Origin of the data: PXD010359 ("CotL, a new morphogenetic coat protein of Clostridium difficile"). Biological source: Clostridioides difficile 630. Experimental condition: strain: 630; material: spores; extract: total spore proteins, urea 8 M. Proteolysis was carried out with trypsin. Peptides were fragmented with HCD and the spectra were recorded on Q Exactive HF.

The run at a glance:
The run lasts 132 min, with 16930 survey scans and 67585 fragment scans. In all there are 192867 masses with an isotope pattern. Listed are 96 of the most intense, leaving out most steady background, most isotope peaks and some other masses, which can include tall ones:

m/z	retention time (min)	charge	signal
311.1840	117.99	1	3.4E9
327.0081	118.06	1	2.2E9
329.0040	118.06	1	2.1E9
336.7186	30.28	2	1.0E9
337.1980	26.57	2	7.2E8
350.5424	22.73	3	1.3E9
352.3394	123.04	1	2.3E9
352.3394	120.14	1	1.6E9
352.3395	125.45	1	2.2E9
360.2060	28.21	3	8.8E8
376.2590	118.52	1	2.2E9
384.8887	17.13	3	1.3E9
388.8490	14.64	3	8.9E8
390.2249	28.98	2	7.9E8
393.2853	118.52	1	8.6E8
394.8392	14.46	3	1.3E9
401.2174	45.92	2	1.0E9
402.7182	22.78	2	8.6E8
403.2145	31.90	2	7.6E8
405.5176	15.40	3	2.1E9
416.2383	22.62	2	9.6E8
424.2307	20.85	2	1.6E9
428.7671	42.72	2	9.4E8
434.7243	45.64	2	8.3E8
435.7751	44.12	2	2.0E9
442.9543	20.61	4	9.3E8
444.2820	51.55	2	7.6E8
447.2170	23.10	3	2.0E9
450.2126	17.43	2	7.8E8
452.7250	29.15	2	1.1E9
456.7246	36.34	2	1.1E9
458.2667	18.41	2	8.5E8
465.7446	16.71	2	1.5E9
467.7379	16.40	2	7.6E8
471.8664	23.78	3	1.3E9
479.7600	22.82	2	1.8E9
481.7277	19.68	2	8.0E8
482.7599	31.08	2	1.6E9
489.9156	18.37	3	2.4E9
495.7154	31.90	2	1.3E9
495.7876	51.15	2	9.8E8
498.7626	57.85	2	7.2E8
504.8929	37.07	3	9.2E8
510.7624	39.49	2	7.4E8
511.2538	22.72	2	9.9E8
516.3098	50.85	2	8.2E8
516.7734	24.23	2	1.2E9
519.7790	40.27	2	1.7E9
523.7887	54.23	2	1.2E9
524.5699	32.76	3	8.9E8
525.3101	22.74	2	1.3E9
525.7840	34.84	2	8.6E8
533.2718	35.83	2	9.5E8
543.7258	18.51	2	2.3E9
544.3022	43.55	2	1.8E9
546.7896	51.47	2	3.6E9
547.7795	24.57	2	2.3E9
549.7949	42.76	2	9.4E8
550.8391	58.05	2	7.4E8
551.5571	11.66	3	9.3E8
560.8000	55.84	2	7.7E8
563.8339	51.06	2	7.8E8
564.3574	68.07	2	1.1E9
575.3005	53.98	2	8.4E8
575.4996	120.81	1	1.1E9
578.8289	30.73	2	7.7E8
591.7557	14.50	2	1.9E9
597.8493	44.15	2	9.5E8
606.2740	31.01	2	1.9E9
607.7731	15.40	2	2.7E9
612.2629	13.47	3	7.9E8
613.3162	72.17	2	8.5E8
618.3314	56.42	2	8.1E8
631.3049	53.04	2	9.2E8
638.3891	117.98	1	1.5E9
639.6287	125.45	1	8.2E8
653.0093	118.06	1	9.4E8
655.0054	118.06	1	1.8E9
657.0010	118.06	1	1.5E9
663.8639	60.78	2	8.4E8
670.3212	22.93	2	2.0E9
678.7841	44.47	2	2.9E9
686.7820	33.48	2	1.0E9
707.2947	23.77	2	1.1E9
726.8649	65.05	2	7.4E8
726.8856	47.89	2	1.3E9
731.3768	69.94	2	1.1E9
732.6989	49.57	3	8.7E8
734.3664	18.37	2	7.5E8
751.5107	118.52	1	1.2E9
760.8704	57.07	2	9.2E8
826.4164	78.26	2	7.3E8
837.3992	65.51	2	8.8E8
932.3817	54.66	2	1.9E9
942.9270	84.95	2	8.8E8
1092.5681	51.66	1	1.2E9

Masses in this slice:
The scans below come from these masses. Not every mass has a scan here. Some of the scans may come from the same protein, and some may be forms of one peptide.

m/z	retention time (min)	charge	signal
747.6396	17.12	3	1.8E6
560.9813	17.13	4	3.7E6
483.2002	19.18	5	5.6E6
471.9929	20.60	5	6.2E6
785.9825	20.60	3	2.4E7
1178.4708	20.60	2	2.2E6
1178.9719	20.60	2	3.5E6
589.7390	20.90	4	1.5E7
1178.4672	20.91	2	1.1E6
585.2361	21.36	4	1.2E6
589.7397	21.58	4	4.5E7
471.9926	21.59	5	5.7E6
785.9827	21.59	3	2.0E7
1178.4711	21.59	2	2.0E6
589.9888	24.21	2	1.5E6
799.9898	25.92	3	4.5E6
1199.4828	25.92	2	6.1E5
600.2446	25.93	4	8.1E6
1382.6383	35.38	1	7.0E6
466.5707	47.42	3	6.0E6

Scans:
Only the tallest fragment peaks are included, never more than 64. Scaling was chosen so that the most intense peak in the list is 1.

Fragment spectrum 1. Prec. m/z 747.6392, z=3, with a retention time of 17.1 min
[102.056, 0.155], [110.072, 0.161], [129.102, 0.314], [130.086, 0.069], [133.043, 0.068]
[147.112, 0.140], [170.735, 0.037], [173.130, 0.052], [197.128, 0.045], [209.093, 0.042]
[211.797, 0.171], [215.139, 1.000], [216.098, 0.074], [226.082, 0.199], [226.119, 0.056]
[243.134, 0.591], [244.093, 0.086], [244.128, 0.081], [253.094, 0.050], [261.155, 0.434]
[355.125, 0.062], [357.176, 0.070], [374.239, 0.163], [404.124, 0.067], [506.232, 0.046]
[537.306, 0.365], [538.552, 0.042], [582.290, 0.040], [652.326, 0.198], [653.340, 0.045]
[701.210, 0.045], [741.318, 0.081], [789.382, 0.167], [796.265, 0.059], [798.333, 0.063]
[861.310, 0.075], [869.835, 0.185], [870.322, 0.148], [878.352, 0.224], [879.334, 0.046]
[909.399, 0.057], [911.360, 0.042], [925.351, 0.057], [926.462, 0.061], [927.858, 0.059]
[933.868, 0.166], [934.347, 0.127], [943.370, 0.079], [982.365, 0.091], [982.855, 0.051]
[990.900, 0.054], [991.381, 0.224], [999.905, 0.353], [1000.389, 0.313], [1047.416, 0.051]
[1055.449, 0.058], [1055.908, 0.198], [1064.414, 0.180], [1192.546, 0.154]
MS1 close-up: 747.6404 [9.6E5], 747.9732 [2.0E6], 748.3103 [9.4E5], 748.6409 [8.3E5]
Peak labels: 147.112 y1; 261.155 y2; 374.239 y3; 537.306 y4; 652.326 y5; 789.382 y6; 926.462 y7; 1192.546 y9; 741.318 y11++; 798.333 y12++; 878.352 y13++; 999.905 y15++; 1064.414 y16++; 243.134 b2; 357.176 b3; 934.347 b14++; 990.900 b15++; 129.102 y1-H2O; 130.086 y1-NH3; 244.128 y2-NH3; 869.835 y13-NH3++; 933.868 y14-H2O++; 991.381 y15-NH3++; 1055.908 y16-NH3++; 925.351 b14-H2O++; 982.365 b15-NH3++; 215.139 a2; 216.098 int EN-CO; 226.082 int EN-H2O; 244.093 int EN; 253.094 int HD; 404.124 int NEC[+57.0215]; 102.056 immonium E; 110.072 immonium H; 133.043 immonium C(cam)
Putative peptide: IENEC[+57.0215]NC[+57.0215]EHEHHDYLNK (secure, 99%)
Source protein: Peroxiredoxin (cotE, Q18BV5)

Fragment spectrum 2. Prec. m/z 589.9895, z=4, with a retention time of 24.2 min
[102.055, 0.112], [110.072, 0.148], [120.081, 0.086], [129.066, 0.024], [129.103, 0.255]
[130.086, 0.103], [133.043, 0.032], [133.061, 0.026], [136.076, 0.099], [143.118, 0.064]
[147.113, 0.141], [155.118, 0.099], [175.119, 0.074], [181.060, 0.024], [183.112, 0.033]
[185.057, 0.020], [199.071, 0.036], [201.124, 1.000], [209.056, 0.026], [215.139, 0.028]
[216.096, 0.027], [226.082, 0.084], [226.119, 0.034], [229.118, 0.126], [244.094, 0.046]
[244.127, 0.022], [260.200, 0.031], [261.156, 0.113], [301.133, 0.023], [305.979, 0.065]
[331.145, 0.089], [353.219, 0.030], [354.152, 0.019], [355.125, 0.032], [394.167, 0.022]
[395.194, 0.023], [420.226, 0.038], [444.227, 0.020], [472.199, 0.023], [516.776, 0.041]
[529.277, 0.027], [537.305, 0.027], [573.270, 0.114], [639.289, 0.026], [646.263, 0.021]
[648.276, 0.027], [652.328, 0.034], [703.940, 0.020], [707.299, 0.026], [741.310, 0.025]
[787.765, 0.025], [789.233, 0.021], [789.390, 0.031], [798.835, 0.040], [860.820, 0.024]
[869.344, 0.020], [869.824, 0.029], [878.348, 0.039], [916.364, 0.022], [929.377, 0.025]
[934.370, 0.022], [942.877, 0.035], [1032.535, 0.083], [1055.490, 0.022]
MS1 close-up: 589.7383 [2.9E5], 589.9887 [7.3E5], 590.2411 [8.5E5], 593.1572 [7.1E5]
Peak labels: 147.113 y1; 261.156 y2; 537.305 y4; 652.328 y5; 789.390 y6; 395.194 y6++; 1055.490 y8; 741.310 y11++; 878.348 y13++; 942.877 y14++; 229.118 b2; 472.199 b4; 129.103 y1-H2O; 130.086 y1-NH3; 244.127 y2-NH3; 869.344 y13-H2O++; 869.824 y13-NH3++; 934.370 y14-NH3++; 201.124 a2; 216.096 int EN-CO; 226.082 int EN-H2O; 244.094 int EN; 102.055 immonium E; 110.072 immonium H; 133.043 immonium C(cam); 136.076 immonium Y
Putative peptide: N[+0.9840]IENEC[+57.0215]NC[+57.0215]EHEHHDYLNK with an M+1 precursor (probable, 90%)
Source protein: Peroxiredoxin (cotE, Q18BV5)

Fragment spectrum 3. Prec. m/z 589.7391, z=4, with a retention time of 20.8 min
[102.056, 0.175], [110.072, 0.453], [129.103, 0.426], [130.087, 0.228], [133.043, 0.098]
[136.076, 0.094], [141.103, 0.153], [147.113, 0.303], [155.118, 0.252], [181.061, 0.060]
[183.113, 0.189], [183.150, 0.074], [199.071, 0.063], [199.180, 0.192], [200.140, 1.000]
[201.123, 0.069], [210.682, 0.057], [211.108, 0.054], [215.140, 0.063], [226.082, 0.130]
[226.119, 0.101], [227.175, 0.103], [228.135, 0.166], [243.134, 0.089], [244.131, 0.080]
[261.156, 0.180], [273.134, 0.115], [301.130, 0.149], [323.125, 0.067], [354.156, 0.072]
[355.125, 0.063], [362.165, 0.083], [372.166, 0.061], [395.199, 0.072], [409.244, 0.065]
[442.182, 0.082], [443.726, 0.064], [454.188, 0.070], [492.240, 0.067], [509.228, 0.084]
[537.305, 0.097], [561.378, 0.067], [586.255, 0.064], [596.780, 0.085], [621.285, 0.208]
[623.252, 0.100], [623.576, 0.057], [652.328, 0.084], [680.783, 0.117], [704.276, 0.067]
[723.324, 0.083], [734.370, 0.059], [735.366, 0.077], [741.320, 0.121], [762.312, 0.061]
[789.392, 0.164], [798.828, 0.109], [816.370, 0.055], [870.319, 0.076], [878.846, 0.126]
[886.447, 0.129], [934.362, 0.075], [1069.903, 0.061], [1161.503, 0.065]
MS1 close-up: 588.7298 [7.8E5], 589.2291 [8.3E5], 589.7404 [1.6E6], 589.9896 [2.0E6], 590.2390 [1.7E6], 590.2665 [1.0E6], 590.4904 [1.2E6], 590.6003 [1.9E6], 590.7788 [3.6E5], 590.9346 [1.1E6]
Against scan 1, the neutral mass is about 115.03 Da heavier. The peaks in common include that scan's y1, y2, y4, y5, y6 and y11++.
Peak labels: 147.113 y1; 261.156 y2; 537.305 y4; 652.328 y5; 789.392 y6; 395.199 y6++; 596.780 y9++; 741.320 y11++; 798.828 y12++; 878.846 y13++; 228.135 b2; 129.103 y1-H2O; 130.087 y1-NH3; 244.131 y2-NH3; 934.362 y14-H2O++; 211.108 b2-NH3; 200.140 a2; 215.140 int IE-CO; 243.134 int IE; 102.056 immonium E; 110.072 immonium H; 133.043 immonium C(cam); 136.076 immonium Y
Putative peptide: NIENEC[+57.0215]N[+0.9840]C[+57.0215]EHEHHDYLNK (secure, 98%)
Source protein: Peroxiredoxin (cotE, Q18BV5)

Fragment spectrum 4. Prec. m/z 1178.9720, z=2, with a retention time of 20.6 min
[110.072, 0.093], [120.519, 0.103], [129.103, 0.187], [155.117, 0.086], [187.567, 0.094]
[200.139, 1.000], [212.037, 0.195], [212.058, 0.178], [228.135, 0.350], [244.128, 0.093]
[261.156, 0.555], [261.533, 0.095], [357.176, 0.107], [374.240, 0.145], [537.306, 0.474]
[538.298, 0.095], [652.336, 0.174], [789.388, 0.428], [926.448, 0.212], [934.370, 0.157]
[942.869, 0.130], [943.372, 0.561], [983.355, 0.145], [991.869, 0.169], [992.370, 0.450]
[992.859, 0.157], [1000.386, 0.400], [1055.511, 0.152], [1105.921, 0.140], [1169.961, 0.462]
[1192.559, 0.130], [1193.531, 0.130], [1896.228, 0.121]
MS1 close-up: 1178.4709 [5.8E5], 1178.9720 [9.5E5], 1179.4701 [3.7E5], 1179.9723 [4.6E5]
Peak labels: 261.156 y2; 374.240 y3; 537.306 y4; 652.336 y5; 789.388 y6; 926.448 y7; 1192.559 y9; 942.869 y14++; 1000.386 y15++; 228.135 b2; 357.176 b3; 991.869 b15++; 129.103 y1-H2O; 244.128 y2-NH3; 934.370 y14-NH3++; 983.355 b15-NH3++; 200.139 a2; 1169.961 prec-NH3++; 110.072 immonium H; 943.372 y14++ M+1; 992.370 b15++ M+1
Putative peptide: NIEN[+0.9840]EC[+57.0215]NC[+57.0215]EHEHHDYLNK with an M+1 precursor (favoured, 80%) / NIENEC[+57.0215]N[+0.9840]C[+57.0215]EHEHHDYLNK with an M+1 precursor (outside chance, 10%)
Source protein: Peroxiredoxin (cotE, Q18BV5)

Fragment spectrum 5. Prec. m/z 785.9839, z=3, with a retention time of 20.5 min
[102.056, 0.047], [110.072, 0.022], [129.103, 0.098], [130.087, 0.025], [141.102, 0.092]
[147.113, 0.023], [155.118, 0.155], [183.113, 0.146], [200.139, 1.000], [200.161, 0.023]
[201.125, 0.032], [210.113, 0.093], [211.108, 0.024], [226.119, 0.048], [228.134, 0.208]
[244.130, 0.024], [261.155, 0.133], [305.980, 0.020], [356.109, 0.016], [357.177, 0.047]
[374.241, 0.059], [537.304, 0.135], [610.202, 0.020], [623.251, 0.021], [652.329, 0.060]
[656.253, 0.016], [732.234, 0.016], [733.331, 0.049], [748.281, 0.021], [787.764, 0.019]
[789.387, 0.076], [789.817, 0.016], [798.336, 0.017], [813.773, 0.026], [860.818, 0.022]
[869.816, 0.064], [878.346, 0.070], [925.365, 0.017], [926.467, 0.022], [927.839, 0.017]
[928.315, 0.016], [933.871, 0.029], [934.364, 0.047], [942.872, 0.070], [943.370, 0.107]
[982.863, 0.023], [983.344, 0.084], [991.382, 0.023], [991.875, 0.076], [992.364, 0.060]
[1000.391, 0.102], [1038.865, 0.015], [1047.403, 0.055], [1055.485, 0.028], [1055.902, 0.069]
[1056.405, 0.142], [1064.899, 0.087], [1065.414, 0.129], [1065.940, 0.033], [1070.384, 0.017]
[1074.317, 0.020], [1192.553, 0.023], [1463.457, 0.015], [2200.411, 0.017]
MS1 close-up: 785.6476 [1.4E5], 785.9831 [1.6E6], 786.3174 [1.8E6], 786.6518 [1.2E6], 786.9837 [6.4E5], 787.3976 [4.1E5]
Same neutral mass as scan 3, at another charge and at about the same time. A modification may sit on another residue here, which would move the fragments between the two sites. The peaks in common include that scan's b2, y1, y2, y4, y5 and y6.
Peak labels: 147.113 y1; 261.155 y2; 374.241 y3; 537.304 y4; 652.329 y5; 789.387 y6; 1055.485 y8; 1192.553 y9; 798.336 y12++; 878.346 y13++; 942.872 y14++; 1000.391 y15++; 1064.899 y16++; 228.134 b2; 357.177 b3; 129.103 y1-H2O; 130.087 y1-NH3; 244.130 y2-NH3; 789.817 y12-NH3++; 933.871 y14-H2O++; 934.364 y14-NH3++; 991.382 y15-H2O++; 1055.902 y16-H2O++; 1056.405 y16-NH3++; 211.108 b2-NH3; 983.344 b15-NH3++; 200.139 a2; 102.056 immonium E; 110.072 immonium H; 943.370 y14++ M+1
Putative peptide: NIEN[+0.9840]EC[+57.0215]NC[+57.0215]EHEHHDYLNK (secure, 98%)
Source protein: Peroxiredoxin (cotE, Q18BV5)

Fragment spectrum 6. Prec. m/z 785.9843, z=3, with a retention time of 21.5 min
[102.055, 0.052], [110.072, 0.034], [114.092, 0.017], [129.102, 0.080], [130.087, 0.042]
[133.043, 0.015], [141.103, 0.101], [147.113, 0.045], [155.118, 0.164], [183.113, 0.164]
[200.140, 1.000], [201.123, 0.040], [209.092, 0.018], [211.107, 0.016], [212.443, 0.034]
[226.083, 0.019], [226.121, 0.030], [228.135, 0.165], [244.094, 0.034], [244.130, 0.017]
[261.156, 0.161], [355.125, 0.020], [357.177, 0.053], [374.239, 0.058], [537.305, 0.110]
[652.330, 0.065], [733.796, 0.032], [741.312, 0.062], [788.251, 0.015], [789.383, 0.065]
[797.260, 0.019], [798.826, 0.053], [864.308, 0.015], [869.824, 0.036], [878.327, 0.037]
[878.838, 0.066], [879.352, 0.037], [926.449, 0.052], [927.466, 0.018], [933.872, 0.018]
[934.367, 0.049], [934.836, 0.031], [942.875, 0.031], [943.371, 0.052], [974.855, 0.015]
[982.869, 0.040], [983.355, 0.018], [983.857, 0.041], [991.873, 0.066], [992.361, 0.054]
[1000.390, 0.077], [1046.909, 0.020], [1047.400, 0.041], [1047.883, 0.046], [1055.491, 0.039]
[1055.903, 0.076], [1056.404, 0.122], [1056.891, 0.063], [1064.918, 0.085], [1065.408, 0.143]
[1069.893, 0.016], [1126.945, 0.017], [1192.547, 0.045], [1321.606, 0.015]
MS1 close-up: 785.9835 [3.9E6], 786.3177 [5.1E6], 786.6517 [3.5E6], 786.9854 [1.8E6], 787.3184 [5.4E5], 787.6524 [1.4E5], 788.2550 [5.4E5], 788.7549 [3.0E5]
The same precursor as scan 5. A modification may sit on another residue here, which would move the fragments between the two sites. Shared peaks include that scan's y3, y4, y5, y6, y8, y9, y15++ and y16++.
Peak labels: 147.113 y1; 261.156 y2; 374.239 y3; 537.305 y4; 652.330 y5; 789.383 y6; 926.449 y7; 1055.491 y8; 1192.547 y9; 1321.606 y10; 741.312 y11++; 798.826 y12++; 878.838 y13++; 943.371 y14++; 1000.390 y15++; 1064.918 y16++; 228.135 b2; 357.177 b3; 991.873 b15++; 129.102 y1-H2O; 130.087 y1-NH3; 244.130 y2-NH3; 869.824 y13-H2O++; 934.367 y14-H2O++; 934.836 y14-NH3++; 1055.903 y16-H2O++; 1056.404 y16-NH3++; 211.107 b2-NH3; 982.869 b15-H2O++; 983.355 b15-NH3++; 200.140 a2; 226.083 int EN-H2O; 244.094 int EN; 102.055 immonium E; 110.072 immonium H; 133.043 immonium C(cam); 983.857 b15-NH3++ M+1
Putative peptide: NIENEC[+57.0215]N[+0.9840]C[+57.0215]EHEHHDYLNK (probable, 95%)
Source protein: Peroxiredoxin (cotE, Q18BV5)

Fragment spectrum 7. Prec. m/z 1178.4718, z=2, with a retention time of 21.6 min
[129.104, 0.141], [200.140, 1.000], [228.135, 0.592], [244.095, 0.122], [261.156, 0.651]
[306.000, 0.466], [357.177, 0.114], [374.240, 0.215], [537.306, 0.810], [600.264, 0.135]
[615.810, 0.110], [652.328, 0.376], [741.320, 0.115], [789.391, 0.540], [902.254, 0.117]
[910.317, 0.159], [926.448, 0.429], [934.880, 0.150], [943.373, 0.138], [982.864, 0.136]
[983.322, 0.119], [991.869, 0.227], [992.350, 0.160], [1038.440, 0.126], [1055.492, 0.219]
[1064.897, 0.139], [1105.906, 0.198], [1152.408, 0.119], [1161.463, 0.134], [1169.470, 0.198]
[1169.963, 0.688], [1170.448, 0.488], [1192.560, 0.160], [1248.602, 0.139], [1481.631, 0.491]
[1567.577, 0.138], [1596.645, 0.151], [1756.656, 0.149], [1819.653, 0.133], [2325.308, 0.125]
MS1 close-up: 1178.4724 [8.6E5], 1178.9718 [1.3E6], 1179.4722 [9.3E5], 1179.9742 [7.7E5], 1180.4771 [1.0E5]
The same neutral mass as scan 5, in a different charge state. A modification may sit on another residue here, which would move the fragments between the two sites. Recurring here: scan 5's y2, y3, y4, y5, y6, y8, y9 and y16++.
Peak labels: 261.156 y2; 374.240 y3; 537.306 y4; 652.328 y5; 789.391 y6; 926.448 y7; 1055.492 y8; 1192.560 y9; 1481.631 y11; 741.320 y11++; 1596.645 y12; 1756.656 y13; 943.373 y14++; 1064.897 y16++; 228.135 b2; 357.177 b3; 600.264 b5; 1567.577 b12; 1819.653 b14; 910.317 b14++; 991.869 b15++; 129.104 y1-H2O; 982.864 b15-H2O++; 200.140 a2; 1169.470 prec-H2O++; 1169.963 prec-NH3++; 244.095 int EN
Putative peptide: NIENEC[+57.0215]N[+0.9840]C[+57.0215]EHEHHDYLNK (secure, 99%)
Source protein: Peroxiredoxin (cotE, Q18BV5)

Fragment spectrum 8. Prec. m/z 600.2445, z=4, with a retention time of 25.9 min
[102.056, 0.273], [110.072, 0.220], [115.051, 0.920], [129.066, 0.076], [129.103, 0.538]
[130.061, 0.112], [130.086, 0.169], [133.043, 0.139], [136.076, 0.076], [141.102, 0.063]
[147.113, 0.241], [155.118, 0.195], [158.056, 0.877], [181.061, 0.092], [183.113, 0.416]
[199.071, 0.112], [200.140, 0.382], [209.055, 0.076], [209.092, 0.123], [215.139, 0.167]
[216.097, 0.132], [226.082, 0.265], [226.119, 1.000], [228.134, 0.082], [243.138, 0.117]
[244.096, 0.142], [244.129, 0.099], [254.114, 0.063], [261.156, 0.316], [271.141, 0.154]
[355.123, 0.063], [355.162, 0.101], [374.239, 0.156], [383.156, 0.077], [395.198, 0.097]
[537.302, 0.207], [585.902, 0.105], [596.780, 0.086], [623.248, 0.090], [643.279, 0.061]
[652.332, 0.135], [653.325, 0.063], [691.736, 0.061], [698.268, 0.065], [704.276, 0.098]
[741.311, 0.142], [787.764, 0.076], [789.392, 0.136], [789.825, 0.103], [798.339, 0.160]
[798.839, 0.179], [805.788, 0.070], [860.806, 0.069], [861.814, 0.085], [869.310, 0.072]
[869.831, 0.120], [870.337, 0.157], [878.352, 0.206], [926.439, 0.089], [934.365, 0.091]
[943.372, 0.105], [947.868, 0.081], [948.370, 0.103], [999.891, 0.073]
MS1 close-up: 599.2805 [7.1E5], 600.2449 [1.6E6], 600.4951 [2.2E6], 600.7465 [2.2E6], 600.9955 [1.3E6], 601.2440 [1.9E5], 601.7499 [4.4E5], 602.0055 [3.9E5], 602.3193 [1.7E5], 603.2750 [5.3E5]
Against scan 6, this peptide measures about 42.02 Da heavier. Recurring here: scan 6's y1, y2, y3, y4, y5, y6, y7 and y11++.
Peak labels: 147.113 y1; 261.156 y2; 374.239 y3; 537.302 y4; 652.332 y5; 789.392 y6; 395.198 y6++; 926.439 y7; 596.780 y9++; 741.311 y11++; 798.339 y12++; 878.352 y13++; 585.902 y13+++; 999.891 y15++; 158.056 b1; 271.141 b2; 643.279 b5; 129.103 y1-H2O; 130.086 y1-NH3; 244.129 y2-NH3; 789.825 y12-NH3++; 869.831 y13-NH3++; 934.365 y14-NH3++; 254.114 b2-NH3; 383.156 b3-NH3; 130.061 a1; 102.056 immonium E; 110.072 immonium H; 133.043 immonium C(cam); 136.076 immonium Y; 798.839 y12++ M+1; 870.337 y13-NH3++ M+1
Putative peptide: [+43.0058]-NIENEC[+57.0215]NC[+57.0215]EHEHHDYLNK (probable, 85%) / something else (outside chance, 15%)
Source protein: Peroxiredoxin (cotE, Q18BV5)

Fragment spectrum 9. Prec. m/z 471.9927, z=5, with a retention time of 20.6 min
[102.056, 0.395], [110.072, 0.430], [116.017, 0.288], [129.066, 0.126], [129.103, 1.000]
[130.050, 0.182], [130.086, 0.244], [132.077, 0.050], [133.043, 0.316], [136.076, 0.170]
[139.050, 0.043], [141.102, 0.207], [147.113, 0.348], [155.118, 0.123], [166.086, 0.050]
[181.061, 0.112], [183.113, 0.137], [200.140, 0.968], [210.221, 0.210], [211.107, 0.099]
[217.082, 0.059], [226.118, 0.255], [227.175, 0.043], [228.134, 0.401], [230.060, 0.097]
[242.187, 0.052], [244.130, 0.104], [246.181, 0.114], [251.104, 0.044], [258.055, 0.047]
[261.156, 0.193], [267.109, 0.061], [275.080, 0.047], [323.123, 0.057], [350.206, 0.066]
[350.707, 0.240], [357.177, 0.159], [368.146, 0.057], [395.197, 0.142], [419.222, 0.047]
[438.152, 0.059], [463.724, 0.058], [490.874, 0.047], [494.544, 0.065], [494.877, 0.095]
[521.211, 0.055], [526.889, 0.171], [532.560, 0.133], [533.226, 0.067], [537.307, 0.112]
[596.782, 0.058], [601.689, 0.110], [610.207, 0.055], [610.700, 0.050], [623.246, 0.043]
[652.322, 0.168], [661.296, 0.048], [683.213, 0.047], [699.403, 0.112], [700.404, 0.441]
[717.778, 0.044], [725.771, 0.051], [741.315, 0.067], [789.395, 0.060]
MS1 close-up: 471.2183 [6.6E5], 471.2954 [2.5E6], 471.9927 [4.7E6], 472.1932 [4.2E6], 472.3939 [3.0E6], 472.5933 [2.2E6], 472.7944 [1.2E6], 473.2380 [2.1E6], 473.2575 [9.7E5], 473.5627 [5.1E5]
Peak labels: 147.113 y1; 261.156 y2; 537.307 y4; 652.322 y5; 789.395 y6; 395.197 y6++; 463.724 y7++; 596.782 y9++; 661.296 y10++; 741.315 y11++; 494.544 y11+++; 532.560 y12+++; 228.134 b2; 357.177 b3; 129.103 y1-H2O; 130.086 y1-NH3; 244.130 y2-NH3; 211.107 b2-NH3; 200.140 a2; 267.109 int EH; 275.080 int C[+57.0215]N; 102.056 immonium E; 110.072 immonium H; 133.043 immonium C(cam); 136.076 immonium Y; 494.877 y11+++ M+1
Putative peptide: NIEN[+0.9840]EC[+57.0215]NC[+57.0215]EHEHHDYLNK (uncertain, 45%) / NIENEC[+57.0215]N[+0.9840]C[+57.0215]EHEHHDYLNK (uncertain, 40%) / something else (outside chance, 15%)
Source protein: Peroxiredoxin (cotE, Q18BV5)

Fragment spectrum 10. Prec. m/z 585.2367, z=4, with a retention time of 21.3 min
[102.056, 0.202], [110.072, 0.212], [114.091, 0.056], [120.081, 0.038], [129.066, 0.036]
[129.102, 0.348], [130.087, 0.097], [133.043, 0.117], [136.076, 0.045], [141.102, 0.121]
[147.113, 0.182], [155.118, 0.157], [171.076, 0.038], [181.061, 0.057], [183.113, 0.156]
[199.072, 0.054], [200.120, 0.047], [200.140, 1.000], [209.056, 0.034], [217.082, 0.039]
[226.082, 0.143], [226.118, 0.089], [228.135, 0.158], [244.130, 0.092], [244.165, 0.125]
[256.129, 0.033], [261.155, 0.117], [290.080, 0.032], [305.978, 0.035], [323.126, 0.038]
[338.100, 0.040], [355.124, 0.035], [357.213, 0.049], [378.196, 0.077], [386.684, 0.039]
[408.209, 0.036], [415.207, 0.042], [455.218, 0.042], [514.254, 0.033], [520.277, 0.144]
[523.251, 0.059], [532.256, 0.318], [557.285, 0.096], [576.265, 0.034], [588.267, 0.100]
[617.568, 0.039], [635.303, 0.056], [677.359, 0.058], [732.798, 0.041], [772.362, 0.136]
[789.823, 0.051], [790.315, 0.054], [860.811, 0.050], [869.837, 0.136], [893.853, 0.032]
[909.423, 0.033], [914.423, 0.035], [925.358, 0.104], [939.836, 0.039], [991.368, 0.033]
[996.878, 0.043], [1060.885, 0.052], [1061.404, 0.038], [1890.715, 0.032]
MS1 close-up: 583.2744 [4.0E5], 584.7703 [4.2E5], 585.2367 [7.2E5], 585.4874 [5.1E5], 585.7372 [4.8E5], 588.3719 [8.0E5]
Compared with scan 3, this peptide measures about 18.01 Da lighter. Shared peaks include that scan's b2 and y1. Shifted by that mass, divided by the ion's charge: that scan's y12++ to 789.823, y13++ to 869.837.
Peak labels: 147.113 y1; 244.130 y2; 357.213 y3; 520.277 y4; 635.303 y5; 772.362 y6; 386.684 y6++; 909.423 y7; 455.218 y7++; 588.267 y9++; 732.798 y11++; 789.823 y12++; 869.837 y13++; 228.135 b2; 991.368 b15++; 129.102 y1-H2O; 130.087 y1-NH3; 226.118 y2-H2O; 925.358 y14-H2O++; 200.140 a2; 290.080 int EC[+57.0215]; 102.056 immonium E; 110.072 immonium H; 133.043 immonium C(cam); 136.076 immonium Y
Putative peptide: NIENEC[+57.0215]NC[+57.0215]EHEHHDYLN[-17.0265]K (favoured, 70%) / something else (outside chance, 30%)
Source protein: Peroxiredoxin (cotE, Q18BV5), if the peptide is right

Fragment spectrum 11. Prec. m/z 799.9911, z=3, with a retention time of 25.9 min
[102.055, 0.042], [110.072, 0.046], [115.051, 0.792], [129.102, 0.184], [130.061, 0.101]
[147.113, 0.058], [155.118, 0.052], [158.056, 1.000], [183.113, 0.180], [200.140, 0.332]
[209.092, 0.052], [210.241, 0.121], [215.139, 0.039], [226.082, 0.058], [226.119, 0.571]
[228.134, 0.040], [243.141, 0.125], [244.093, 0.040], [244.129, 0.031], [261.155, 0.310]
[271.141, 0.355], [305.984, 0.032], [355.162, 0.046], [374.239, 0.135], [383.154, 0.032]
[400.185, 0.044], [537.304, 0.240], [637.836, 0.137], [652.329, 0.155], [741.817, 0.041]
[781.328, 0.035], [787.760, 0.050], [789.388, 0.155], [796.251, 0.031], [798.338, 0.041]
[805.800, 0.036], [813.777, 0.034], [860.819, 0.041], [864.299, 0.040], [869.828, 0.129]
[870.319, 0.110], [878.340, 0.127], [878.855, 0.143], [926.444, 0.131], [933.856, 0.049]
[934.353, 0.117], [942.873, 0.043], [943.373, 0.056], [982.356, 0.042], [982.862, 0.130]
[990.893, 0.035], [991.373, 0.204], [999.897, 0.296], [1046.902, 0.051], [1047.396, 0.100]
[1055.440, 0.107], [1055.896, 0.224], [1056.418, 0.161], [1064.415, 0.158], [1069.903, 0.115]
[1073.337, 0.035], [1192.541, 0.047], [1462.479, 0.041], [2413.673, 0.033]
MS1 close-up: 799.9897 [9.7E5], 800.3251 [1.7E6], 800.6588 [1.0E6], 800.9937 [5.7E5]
Same neutral mass as scan 8, at another charge and at about the same time. Recurring here: that scan's y3, y4, y5, y6, y7, y12++, y13++ and y15++.
Peak labels: 147.113 y1; 261.155 y2; 374.239 y3; 537.304 y4; 652.329 y5; 789.388 y6; 926.444 y7; 1192.541 y9; 798.338 y12++; 878.340 y13++; 942.873 y14++; 999.897 y15++; 1064.415 y16++; 158.056 b1; 271.141 b2; 400.185 b3; 129.102 y1-H2O; 244.129 y2-NH3; 869.828 y13-NH3++; 933.856 y14-H2O++; 934.353 y14-NH3++; 990.893 y15-H2O++; 991.373 y15-NH3++; 1055.896 y16-NH3++; 383.154 b3-NH3; 130.061 a1; 200.140 int LN-CO; 226.082 int EN-H2O; 228.134 int LN; 244.093 int EN; 102.055 immonium E; 110.072 immonium H; 943.373 y14++ M+1
Putative peptide: [+43.0058]-NIENEC[+57.0215]NC[+57.0215]EHEHHDYLNK (probable, 90%)
Source protein: Peroxiredoxin (cotE, Q18BV5)

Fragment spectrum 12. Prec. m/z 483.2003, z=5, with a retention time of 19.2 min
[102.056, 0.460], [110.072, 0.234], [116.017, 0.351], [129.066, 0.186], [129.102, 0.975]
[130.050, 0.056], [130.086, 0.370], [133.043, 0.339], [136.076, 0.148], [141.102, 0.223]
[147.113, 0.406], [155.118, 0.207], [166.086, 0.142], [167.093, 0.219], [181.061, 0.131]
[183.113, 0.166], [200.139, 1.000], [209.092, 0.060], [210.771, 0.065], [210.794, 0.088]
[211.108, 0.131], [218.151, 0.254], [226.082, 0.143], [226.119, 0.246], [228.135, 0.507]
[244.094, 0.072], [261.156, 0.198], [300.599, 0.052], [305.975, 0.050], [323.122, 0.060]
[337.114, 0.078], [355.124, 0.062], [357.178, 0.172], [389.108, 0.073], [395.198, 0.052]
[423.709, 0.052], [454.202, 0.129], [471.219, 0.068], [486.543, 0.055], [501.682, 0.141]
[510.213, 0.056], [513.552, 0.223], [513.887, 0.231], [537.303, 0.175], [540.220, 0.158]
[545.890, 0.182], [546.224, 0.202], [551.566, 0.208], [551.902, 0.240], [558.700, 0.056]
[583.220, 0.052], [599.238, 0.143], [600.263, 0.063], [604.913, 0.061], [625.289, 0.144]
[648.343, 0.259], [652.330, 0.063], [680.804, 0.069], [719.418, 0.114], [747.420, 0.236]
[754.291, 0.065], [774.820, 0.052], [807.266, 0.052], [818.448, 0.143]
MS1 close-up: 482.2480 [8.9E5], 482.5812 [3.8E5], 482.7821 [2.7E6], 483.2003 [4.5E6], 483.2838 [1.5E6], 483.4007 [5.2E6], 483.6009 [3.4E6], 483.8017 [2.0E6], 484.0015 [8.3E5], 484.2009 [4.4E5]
Peak labels: 147.113 y1; 261.156 y2; 537.303 y4; 652.330 y5; 423.709 y6++; 625.289 y9++; 513.552 y11+++; 551.566 y12+++; 604.913 y13+++; 228.135 b2; 357.178 b3; 471.219 b4; 600.263 b5; 129.102 y1-H2O; 130.086 y1-NH3; 680.804 y10-H2O++; 211.108 b2-NH3; 200.139 a2; 102.056 immonium E; 110.072 immonium H; 133.043 immonium C(cam); 136.076 immonium Y; 513.887 y11+++ M+1; 551.902 y12+++ M+1
Putative peptide: NIENEC[+57.0215]NC[+57.0215]EHEHH[+57.0215]DYLNK (outside chance, 25%) / NIENEC[+57.0215]NC[+57.0215]EHEH[+57.0215]HDYLNK (outside chance, 25%) / NIENEC[+57.0215]NC[+57.0215]EH[+57.0215]EHHDYLNK (outside chance, 20%) / something else (outside chance, 30%)
The doubt is over which residue is modified.
Source protein: Peroxiredoxin (cotE, Q18BV5), if the peptide is right

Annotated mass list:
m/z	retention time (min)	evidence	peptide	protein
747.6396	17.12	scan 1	IENEC[+57.0215]NC[+57.0215]EHEHHDYLNK	cotE
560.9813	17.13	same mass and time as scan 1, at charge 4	IENEC[+57.0215]NC[+57.0215]EHEHHDYLNK	cotE
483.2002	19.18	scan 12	NIENEC[+57.0215]NC[+57.0215]EHEHH[+57.0215]DYLNK (only a guess)	cotE, if the peptide is right
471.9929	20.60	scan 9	NIEN[+0.9840]EC[+57.0215]NC[+57.0215]EHEHHDYLNK (uncertain)	cotE
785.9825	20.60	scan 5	NIEN[+0.9840]EC[+57.0215]NC[+57.0215]EHEHHDYLNK	cotE
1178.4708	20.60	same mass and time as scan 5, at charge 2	NIEN[+0.9840]EC[+57.0215]NC[+57.0215]EHEHHDYLNK	cotE
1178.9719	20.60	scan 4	NIEN[+0.9840]EC[+57.0215]NC[+57.0215]EHEHHDYLNK with an M+1 precursor (uncertain)	cotE
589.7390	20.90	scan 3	NIENEC[+57.0215]N[+0.9840]C[+57.0215]EHEHHDYLNK	cotE
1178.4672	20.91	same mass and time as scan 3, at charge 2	NIENEC[+57.0215]N[+0.9840]C[+57.0215]EHEHHDYLNK	cotE
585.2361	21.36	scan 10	NIENEC[+57.0215]NC[+57.0215]EHEHHDYLN[-17.0265]K (uncertain)	cotE, if the peptide is right
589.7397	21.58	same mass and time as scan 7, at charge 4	NIENEC[+57.0215]N[+0.9840]C[+57.0215]EHEHHDYLNK	cotE
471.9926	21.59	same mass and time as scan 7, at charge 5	NIENEC[+57.0215]N[+0.9840]C[+57.0215]EHEHHDYLNK	cotE
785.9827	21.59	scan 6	NIENEC[+57.0215]N[+0.9840]C[+57.0215]EHEHHDYLNK	cotE
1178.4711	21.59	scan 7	NIENEC[+57.0215]N[+0.9840]C[+57.0215]EHEHHDYLNK	cotE
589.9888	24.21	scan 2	N[+0.9840]IENEC[+57.0215]NC[+57.0215]EHEHHDYLNK with an M+1 precursor	cotE
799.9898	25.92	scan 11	[+43.0058]-NIENEC[+57.0215]NC[+57.0215]EHEHHDYLNK	cotE
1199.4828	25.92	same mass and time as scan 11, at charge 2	[+43.0058]-NIENEC[+57.0215]NC[+57.0215]EHEHHDYLNK	cotE
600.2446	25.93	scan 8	[+43.0058]-NIENEC[+57.0215]NC[+57.0215]EHEHHDYLNK	cotE
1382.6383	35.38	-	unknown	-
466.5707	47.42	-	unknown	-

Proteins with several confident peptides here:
- Scans 1, 2, 3, 4, 5, 6, 7, 8, 9 and 11: 2 peptides of Peroxiredoxin (cotE, Q18BV5). These scans cover residues 239-256 of its 712 residues. Scans 10 and 12 may belong here too.